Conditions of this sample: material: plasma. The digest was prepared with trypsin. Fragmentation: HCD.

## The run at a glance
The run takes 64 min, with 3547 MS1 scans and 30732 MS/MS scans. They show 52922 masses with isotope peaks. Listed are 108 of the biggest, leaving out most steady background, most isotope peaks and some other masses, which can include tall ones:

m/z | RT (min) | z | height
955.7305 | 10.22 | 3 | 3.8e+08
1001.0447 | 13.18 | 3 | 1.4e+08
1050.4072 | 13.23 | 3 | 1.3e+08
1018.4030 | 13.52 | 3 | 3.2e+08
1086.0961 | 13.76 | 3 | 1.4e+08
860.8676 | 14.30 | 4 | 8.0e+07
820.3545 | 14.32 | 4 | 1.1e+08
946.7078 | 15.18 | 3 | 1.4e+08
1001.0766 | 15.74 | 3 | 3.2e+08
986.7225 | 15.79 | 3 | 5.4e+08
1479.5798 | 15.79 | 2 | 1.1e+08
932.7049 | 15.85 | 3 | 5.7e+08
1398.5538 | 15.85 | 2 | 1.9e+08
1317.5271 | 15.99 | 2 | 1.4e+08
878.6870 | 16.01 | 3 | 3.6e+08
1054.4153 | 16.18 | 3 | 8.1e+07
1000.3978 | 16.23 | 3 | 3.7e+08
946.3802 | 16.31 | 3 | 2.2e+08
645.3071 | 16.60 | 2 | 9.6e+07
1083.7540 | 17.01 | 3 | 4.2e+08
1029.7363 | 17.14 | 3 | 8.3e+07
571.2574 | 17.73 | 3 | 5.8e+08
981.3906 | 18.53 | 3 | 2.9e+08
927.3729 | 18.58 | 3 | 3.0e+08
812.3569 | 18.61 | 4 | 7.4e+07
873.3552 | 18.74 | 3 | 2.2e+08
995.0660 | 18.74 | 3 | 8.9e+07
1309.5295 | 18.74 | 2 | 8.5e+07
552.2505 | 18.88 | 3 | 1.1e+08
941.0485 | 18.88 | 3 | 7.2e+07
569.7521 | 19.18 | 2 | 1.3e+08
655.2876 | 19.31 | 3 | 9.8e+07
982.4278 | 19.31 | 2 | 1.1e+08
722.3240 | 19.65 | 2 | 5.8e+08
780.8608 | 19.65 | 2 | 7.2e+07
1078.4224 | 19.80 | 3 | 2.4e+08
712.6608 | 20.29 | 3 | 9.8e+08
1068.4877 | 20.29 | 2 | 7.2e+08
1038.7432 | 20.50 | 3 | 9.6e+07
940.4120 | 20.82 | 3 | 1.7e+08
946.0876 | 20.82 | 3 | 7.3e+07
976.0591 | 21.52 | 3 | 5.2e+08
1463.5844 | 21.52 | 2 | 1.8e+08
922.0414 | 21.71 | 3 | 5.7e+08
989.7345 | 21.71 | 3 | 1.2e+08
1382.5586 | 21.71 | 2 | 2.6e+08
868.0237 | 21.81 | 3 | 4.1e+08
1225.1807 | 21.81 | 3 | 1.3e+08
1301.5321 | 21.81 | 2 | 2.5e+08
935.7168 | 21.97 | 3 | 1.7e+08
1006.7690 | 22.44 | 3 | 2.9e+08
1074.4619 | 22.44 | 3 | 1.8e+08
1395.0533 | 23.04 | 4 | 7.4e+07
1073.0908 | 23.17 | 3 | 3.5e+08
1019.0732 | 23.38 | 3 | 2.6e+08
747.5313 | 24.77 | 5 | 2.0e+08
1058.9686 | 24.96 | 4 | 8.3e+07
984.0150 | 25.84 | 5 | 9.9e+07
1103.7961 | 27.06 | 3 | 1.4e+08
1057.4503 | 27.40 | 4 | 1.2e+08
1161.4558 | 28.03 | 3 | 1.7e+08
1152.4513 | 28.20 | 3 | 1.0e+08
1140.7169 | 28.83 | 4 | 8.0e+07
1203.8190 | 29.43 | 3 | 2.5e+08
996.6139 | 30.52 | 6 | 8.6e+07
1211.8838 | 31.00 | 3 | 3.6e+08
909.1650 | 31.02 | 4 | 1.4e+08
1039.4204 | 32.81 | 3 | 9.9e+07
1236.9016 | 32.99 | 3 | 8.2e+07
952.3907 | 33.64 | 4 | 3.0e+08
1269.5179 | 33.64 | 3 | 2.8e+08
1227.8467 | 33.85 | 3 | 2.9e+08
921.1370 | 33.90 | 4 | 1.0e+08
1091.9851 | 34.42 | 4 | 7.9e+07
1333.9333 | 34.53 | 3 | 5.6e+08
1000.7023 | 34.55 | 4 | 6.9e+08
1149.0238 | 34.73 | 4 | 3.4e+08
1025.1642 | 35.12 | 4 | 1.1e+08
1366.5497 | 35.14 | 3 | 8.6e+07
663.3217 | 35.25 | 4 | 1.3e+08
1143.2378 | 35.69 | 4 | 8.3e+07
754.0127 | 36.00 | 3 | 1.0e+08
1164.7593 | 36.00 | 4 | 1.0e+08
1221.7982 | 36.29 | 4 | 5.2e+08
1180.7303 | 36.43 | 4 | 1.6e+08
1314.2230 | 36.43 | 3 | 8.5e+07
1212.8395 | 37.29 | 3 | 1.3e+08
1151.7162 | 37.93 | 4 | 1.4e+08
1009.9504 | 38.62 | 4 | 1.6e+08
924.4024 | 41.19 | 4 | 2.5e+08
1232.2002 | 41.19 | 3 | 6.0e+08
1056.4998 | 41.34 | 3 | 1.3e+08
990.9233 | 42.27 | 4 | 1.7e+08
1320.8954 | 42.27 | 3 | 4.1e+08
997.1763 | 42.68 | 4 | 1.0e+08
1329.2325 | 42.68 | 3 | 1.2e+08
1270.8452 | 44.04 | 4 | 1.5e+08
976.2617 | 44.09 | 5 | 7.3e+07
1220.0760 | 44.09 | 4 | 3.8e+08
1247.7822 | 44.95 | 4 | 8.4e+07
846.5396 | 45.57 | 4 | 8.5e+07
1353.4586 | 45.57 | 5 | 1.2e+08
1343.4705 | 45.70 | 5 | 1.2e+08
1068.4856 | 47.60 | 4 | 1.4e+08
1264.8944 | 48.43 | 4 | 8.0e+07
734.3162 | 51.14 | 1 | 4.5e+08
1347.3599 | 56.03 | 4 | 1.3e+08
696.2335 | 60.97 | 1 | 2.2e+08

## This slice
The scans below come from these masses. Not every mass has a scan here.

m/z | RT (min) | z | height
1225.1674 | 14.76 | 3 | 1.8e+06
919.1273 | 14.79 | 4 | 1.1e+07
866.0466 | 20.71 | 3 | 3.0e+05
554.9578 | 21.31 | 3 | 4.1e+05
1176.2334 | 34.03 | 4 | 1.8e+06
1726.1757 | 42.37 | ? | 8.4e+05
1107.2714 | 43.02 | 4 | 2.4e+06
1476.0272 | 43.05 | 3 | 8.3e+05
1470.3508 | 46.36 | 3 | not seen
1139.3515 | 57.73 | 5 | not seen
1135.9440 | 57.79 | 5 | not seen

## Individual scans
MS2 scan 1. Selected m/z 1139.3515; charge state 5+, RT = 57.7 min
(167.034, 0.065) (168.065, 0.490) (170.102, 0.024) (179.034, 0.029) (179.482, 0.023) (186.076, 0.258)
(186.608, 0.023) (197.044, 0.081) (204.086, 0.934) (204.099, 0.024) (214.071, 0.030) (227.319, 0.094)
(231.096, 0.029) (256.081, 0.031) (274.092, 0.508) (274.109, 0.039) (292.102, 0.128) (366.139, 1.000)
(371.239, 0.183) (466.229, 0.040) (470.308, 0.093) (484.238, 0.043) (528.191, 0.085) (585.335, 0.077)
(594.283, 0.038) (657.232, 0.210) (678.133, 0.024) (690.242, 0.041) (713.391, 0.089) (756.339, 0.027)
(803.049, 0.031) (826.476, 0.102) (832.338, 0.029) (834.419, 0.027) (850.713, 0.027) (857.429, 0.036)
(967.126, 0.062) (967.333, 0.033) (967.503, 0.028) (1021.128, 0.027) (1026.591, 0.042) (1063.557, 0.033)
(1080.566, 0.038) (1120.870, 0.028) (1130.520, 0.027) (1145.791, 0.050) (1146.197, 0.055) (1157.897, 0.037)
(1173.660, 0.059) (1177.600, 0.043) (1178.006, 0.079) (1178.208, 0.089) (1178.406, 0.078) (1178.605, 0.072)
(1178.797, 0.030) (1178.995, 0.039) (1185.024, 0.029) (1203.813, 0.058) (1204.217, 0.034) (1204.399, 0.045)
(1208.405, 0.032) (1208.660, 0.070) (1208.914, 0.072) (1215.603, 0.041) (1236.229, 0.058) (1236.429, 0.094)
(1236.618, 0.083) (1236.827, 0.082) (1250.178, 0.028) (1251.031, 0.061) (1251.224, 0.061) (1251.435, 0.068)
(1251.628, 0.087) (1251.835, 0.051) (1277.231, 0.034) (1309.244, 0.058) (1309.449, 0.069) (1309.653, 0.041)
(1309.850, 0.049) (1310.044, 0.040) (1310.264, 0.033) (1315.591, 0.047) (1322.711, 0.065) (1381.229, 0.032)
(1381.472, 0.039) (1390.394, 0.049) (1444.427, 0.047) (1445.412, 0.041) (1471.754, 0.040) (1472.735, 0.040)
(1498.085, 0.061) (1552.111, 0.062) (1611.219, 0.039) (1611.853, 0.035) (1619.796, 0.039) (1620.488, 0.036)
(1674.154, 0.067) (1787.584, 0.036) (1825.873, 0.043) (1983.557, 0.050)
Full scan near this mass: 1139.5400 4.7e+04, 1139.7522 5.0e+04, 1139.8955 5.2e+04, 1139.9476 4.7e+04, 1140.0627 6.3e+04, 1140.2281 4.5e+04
Annotated peaks: 366.139 -> oxonium HexHexNAc, 204.086 -> oxonium HexNAc, 168.065 -> oxonium HexNAc-2H2O, 186.076 -> oxonium HexNAc-H2O, 371.239 -> y3, 826.476 -> y7, 470.308 -> y4, 713.391 -> y6, 528.191 -> oxonium Hex2HexNAc, 585.335 -> y5, 1552.111 -> Y5+++, 1498.085 -> Y4+++, 1173.660 -> y10, 1026.591 -> y9, 1080.566 -> b10, 231.096 -> b2
Likeliest peptide: TEVSSNHVLIYLDKVSNQTLSLFFTVLQDVPVR carrying about 1931 Da of N-glycan of unsettled composition, fairly high

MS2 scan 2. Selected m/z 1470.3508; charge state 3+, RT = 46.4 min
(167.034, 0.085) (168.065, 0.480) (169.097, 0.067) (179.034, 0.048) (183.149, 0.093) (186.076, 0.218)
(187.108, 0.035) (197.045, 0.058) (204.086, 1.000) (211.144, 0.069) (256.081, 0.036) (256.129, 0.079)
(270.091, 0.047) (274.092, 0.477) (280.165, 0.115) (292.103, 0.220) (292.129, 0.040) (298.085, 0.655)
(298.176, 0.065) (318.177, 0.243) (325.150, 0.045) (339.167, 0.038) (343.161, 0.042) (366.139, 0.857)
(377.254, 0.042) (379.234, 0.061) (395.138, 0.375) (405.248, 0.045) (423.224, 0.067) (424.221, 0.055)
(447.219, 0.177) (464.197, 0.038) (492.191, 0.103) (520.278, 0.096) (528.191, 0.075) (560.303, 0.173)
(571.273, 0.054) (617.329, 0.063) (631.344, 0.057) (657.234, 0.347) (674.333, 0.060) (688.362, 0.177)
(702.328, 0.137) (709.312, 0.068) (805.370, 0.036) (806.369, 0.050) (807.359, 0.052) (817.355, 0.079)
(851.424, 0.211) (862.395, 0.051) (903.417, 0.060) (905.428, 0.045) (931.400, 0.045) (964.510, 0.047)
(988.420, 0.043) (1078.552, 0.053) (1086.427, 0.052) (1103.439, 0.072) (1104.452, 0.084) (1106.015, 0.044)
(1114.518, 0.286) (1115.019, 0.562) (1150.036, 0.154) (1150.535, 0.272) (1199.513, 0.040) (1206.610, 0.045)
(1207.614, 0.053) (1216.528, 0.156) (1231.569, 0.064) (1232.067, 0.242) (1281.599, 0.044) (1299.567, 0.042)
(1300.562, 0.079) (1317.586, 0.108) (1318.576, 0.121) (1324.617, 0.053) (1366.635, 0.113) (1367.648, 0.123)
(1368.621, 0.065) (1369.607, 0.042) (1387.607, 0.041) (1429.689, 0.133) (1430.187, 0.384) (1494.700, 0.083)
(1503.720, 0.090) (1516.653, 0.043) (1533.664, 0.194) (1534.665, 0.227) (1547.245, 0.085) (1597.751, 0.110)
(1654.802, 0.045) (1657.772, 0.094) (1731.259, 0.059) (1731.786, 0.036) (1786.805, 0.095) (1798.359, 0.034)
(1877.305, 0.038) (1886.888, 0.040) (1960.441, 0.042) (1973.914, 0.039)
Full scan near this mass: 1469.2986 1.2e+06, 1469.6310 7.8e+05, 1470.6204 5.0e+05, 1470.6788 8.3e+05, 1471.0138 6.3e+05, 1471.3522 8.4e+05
Annotated peaks: 298.085 -> b3, 1115.019 -> y19++ isotope, 1430.187 -> y25++ isotope, 395.138 -> b4, 1114.518 -> y19++, 1150.535 -> y20++ isotope, 318.177 -> y3, 1534.665 -> b15-H2O isotope, 851.424 -> y7, 1533.664 -> b15-H2O, 688.362 -> y6, 447.219 -> y4, 560.303 -> y5, 1216.528 -> b12, 1150.036 -> y20++, 702.328 -> b7, 1429.689 -> y25++, 1367.648 -> y11 isotope, 280.165 -> int PLS-H2O, 1366.635 -> y11, 1317.586 -> b13, 492.191 -> b5, 520.278 -> int PPPID, 1786.805 -> y14, 1657.772 -> y13, 1104.452 -> b11 isotope, 1494.700 -> y12, 817.355 -> b8, 1300.562 -> b13-NH3, 256.129 -> int PAS, 1103.439 -> b11, 423.224 -> int PPID, 298.176 -> int PLS, 1231.569 -> y21++, 617.329 -> int PPPPID, 674.333 -> a7, 631.344 -> int PLSVYA, 571.273 -> int PASSVE, 1207.614 -> y10 isotope, 1324.617 -> y23++, 1078.552 -> y9, 1086.427 -> b11-NH3, 964.510 -> y8, 270.091 -> a3, 405.248 -> int PPPI, 1206.610 -> y10, 931.400 -> b9, 988.420 -> b10, 343.161 -> int IDN, 1299.567 -> b13-H2O, 1199.513 -> b12-NH3, 464.197 -> a5
Likeliest peptide: C(pyrocam)GPPPPIDNGDITSFPLSVYAPASSVEYQC(cam)QNLYQLEGNK, medium

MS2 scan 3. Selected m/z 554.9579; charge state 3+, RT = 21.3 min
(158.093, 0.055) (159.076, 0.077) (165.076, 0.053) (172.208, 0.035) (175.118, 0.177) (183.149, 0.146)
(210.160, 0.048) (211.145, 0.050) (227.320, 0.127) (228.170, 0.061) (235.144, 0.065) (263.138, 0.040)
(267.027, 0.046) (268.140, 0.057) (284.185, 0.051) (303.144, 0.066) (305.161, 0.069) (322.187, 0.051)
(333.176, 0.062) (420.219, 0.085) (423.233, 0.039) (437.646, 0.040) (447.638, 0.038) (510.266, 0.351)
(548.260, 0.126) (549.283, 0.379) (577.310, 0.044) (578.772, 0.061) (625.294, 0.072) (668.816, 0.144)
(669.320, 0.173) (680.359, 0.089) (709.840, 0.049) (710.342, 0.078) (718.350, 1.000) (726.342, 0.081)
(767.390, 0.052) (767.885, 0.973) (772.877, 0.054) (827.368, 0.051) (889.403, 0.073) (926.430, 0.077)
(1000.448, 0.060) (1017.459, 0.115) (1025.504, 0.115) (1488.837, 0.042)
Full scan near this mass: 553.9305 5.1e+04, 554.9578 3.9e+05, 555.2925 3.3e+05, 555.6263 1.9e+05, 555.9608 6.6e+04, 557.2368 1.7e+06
Annotated peaks: 718.350 -> y11++, 767.885 -> y12++, 549.283 -> parent-NH3+++, 510.266 -> y4, 175.118 -> y1, 669.320 -> y10++ isotope, 668.816 -> y10++, 1017.459 -> y8, 726.342 -> y6, 710.342 -> y11-NH3++ isotope, 889.403 -> y7, 625.294 -> y5, 305.161 -> y2-NH3, 235.144 -> int VY-CO, 228.170 -> b2, 578.772 -> y9-NH3++, 158.093 -> y1-NH3, 322.187 -> y2, 211.145 -> b2-NH3, 709.840 -> y11-NH3++, 210.160 -> b2-H2O, 577.310 -> b9++, 263.138 -> int VY, 423.233 -> y3
Likeliest peptide: KVVYRQYTDSTFR, high

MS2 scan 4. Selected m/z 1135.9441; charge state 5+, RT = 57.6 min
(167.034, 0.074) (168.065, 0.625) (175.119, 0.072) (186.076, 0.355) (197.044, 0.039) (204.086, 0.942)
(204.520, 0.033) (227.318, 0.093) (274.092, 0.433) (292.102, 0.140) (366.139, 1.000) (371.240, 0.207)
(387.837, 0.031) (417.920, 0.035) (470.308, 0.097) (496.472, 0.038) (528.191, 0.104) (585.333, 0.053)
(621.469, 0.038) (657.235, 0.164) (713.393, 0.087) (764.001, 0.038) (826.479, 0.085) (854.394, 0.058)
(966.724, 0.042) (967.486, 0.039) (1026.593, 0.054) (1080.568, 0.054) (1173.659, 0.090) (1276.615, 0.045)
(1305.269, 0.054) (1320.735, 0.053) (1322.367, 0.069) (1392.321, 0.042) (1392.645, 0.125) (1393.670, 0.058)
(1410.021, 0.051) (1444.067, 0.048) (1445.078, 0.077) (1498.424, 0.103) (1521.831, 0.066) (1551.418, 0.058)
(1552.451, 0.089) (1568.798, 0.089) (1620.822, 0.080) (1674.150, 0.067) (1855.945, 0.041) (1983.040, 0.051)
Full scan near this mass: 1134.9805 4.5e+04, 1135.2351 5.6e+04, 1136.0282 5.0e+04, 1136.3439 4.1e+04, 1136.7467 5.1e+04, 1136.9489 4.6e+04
Annotated peaks: 366.139 -> oxonium HexHexNAc, 204.086 -> oxonium HexNAc, 168.065 -> oxonium HexNAc-2H2O, 274.092 -> oxonium NeuAc-H2O, 186.076 -> oxonium HexNAc-H2O, 371.240 -> y3, 657.235 -> oxonium HexHexNAcNeuAc, 292.102 -> oxonium NeuAc, 528.191 -> oxonium Hex2HexNAc, 470.308 -> y4, 1173.659 -> y10, 713.393 -> y6, 826.479 -> y7, 175.119 -> y1, 1322.367 -> Y1+++, 854.394 -> b8, 1026.593 -> y9, 1080.568 -> b10, 585.333 -> y5, 1320.735 -> y11, 1983.040 -> Y1++, 1444.067 -> Y3+++, 967.486 -> b9
Likeliest peptide: TEVSSNHVLIYLDKVSN(HexNAc4Hex5NeuAc1)QTLSLFFTVLQDVPVR, fairly high

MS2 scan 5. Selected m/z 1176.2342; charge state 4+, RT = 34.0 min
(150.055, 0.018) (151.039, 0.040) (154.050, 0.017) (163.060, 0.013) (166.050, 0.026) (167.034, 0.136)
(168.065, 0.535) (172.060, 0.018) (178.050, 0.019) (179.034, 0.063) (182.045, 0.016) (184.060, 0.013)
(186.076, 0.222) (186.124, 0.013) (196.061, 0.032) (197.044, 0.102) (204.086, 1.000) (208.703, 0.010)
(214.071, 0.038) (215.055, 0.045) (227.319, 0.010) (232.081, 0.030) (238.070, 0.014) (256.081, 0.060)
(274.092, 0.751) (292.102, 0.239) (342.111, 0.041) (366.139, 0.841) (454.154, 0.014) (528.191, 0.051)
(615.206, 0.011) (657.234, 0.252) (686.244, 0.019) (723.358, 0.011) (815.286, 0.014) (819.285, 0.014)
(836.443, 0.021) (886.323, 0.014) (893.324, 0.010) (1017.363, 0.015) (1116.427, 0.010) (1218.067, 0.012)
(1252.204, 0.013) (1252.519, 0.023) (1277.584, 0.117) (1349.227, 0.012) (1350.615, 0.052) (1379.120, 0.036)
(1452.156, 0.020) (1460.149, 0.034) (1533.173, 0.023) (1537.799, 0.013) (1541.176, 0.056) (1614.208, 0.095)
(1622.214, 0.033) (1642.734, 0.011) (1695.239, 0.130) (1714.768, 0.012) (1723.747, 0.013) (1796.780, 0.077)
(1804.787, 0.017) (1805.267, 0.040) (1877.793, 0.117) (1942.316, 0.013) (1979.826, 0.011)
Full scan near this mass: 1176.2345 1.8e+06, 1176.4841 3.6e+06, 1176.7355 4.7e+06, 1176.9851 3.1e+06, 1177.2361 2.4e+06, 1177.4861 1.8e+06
Annotated peaks: none made
Likeliest peptide: unknown

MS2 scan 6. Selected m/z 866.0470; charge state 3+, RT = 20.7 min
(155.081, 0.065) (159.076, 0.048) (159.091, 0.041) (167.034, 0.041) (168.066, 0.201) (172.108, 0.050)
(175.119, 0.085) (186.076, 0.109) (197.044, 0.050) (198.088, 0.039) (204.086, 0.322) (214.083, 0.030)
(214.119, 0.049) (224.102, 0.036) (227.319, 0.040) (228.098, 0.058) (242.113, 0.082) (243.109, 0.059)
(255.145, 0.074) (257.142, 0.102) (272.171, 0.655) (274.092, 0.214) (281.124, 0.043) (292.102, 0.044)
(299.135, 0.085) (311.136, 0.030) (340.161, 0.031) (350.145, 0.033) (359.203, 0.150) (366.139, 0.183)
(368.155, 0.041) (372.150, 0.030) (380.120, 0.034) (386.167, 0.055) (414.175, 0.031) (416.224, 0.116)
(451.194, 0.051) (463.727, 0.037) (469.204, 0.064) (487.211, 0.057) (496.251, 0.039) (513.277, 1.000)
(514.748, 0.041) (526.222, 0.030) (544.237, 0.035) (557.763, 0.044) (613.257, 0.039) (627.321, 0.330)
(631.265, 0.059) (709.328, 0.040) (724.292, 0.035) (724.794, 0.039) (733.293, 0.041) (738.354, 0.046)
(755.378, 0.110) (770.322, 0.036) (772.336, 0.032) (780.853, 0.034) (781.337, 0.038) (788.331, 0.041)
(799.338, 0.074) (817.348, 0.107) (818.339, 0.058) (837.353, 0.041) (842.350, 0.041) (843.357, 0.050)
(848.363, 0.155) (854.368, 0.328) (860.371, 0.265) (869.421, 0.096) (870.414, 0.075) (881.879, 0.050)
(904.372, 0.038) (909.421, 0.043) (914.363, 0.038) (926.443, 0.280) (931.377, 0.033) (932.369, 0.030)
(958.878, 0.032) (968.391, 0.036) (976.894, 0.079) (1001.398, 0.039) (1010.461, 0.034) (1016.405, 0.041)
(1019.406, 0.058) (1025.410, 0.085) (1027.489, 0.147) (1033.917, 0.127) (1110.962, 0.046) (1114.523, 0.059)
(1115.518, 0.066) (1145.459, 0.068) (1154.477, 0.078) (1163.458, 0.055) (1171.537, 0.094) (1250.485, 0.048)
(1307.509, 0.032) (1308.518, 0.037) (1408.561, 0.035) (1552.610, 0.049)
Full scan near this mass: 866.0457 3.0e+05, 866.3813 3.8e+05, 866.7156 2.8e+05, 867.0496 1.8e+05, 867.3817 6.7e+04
Annotated peaks: none made
Likeliest peptide: not identified

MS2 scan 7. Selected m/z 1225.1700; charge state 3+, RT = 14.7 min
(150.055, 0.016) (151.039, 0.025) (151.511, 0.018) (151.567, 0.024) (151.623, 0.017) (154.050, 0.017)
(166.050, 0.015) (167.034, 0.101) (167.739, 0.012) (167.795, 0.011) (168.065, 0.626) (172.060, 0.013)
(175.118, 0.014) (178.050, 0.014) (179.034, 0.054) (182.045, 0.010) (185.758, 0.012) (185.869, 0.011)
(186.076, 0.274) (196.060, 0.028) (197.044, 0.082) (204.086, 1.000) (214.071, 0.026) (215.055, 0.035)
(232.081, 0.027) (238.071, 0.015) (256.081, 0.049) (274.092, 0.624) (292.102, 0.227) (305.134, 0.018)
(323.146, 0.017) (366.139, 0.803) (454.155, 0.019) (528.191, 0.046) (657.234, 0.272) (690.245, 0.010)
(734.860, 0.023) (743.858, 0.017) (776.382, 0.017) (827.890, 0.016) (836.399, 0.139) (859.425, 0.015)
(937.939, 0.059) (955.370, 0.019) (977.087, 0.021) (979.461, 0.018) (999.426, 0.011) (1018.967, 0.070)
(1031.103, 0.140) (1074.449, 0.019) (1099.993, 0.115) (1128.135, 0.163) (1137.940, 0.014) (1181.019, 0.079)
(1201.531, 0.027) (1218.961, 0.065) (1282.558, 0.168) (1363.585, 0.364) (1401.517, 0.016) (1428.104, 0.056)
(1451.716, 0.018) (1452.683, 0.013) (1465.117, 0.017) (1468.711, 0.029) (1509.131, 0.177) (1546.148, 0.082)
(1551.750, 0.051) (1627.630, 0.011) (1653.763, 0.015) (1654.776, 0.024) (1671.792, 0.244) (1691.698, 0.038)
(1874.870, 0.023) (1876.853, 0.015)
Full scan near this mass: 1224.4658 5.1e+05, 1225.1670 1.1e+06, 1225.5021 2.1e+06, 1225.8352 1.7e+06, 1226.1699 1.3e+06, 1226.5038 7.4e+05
Annotated peaks: none made
Likeliest peptide: none found

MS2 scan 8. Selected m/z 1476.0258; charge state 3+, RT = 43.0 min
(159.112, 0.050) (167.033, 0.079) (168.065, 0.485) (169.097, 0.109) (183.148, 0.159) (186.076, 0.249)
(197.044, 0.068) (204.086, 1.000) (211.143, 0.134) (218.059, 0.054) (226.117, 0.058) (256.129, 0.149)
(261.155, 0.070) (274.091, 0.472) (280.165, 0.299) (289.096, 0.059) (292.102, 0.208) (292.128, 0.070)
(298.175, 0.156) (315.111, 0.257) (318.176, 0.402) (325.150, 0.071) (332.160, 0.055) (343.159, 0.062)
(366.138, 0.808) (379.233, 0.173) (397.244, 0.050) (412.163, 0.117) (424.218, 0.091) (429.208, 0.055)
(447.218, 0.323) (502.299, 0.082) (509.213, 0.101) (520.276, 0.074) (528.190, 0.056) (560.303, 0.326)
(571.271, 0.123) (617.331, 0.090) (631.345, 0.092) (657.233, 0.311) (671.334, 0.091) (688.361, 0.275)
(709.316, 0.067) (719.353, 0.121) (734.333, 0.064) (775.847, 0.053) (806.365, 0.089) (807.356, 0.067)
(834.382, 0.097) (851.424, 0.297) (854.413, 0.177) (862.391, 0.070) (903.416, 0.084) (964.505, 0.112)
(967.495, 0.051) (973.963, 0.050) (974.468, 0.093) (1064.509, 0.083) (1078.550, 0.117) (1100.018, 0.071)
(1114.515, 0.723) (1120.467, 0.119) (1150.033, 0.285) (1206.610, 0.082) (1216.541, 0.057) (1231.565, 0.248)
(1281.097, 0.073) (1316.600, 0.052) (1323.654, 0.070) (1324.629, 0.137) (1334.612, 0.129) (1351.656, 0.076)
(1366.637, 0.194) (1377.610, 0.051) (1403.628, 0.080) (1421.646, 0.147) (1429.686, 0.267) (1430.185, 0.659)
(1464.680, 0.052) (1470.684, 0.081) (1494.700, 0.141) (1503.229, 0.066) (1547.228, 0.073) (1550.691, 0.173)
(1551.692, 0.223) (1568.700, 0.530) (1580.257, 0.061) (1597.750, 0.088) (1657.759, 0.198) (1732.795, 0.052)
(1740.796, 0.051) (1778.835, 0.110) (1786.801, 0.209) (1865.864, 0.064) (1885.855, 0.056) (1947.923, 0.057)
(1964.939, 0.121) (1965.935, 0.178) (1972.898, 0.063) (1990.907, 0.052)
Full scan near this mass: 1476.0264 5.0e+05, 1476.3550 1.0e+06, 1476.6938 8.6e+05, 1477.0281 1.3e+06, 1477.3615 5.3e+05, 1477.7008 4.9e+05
Annotated peaks: 1114.515 -> y19++, 1430.185 -> y25++ isotope, 1568.700 -> b15, 318.176 -> y3, 560.303 -> y5, 447.218 -> y4, 280.165 -> int PLS-H2O, 851.424 -> y7, 1150.033 -> y20++, 688.361 -> y6, 1429.686 -> y25++, 315.111 -> b3, 1231.565 -> y21++, 1551.692 -> b15-H2O isotope, 1786.801 -> y14, 1657.759 -> y13, 1366.637 -> y11, 1965.935 -> b19 isotope, 1550.691 -> b15-H2O, 183.148 -> int PI-CO, 298.175 -> int PLS, 256.129 -> int PAS, 1494.700 -> y12, 211.143 -> int PI, 1334.612 -> b13, 571.271 -> int PASSVE, 719.353 -> b7, 1964.939 -> b19, 1120.467 -> b11, 412.163 -> b4, 1078.550 -> y9, 964.505 -> y8, 1778.835 -> b17, 169.097 -> int AP, 509.213 -> b5, 834.382 -> b8, 631.345 -> int PLSVYA, 671.334 -> y6-NH3, 617.331 -> int PPPPID, 502.299 -> int PPPPI, 1206.610 -> y10, 1403.628 -> b14-H2O, 520.276 -> int PPPID, 1281.097 -> y22++, 261.155 -> y2, 292.128 -> int YQ, 1503.229 -> y26++, 1865.864 -> b18, 1972.898 -> y16, 343.159 -> int IDN, 289.096 -> int QC(cam), 1947.923 -> b19-NH3, 1885.855 -> y15, 429.208 -> y4-H2O, 332.160 -> int SFP, 218.059 -> b2, 1316.600 -> b13-H2O, 397.244 -> int PLSV
Likeliest peptide: C(cam)GPPPPIDNGDITSFPLSVYAPASSVEYQC(cam)QNLYQLEGNK, high

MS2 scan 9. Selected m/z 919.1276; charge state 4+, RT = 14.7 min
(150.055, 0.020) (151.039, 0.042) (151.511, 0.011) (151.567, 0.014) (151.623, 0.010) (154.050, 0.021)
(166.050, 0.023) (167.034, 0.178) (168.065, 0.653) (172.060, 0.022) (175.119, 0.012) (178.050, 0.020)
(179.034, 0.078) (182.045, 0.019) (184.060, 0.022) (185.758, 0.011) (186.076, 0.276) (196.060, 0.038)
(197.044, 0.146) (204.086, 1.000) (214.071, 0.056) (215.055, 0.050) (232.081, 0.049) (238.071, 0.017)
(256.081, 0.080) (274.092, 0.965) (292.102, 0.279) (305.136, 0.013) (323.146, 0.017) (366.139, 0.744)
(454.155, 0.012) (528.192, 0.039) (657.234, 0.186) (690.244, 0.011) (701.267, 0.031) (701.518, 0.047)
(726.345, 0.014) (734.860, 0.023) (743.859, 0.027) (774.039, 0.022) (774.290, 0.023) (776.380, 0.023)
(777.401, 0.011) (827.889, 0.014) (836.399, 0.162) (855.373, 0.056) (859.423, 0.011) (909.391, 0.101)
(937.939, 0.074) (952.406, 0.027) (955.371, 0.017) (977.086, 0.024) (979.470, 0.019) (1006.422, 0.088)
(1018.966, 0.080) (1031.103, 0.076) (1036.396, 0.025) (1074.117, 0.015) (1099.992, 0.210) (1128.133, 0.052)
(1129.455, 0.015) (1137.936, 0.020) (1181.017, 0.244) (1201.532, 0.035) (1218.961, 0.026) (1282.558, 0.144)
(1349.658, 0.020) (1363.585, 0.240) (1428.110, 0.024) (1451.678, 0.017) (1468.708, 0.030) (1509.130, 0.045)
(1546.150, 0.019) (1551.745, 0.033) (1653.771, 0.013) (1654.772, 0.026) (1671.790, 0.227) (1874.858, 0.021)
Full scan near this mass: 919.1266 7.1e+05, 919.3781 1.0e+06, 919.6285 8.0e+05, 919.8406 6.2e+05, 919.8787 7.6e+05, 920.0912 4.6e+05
Annotated peaks: none made
Likeliest peptide: not identified

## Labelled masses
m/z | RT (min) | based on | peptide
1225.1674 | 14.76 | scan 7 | unknown
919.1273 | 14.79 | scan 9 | unknown
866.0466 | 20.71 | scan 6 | unknown
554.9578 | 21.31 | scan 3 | KVVYRQYTDSTFR
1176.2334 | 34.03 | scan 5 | unknown
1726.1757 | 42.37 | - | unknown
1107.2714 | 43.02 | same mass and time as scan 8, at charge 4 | C(cam)GPPPPIDNGDITSFPLSVYAPASSVEYQC(cam)QNLYQLEGNK
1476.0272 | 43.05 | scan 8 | C(cam)GPPPPIDNGDITSFPLSVYAPASSVEYQC(cam)QNLYQLEGNK
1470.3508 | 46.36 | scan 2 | C(pyrocam)GPPPPIDNGDITSFPLSVYAPASSVEYQC(cam)QNLYQLEGNK (uncertain)
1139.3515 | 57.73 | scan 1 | TEVSSNHVLIYLDKVSNQTLSLFFTVLQDVPVR plus an N-glycan near 1931 Da; its composition is open
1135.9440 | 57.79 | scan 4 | TEVSSNHVLIYLDKVSN(HexNAc4Hex5NeuAc1)QTLSLFFTVLQDVPVR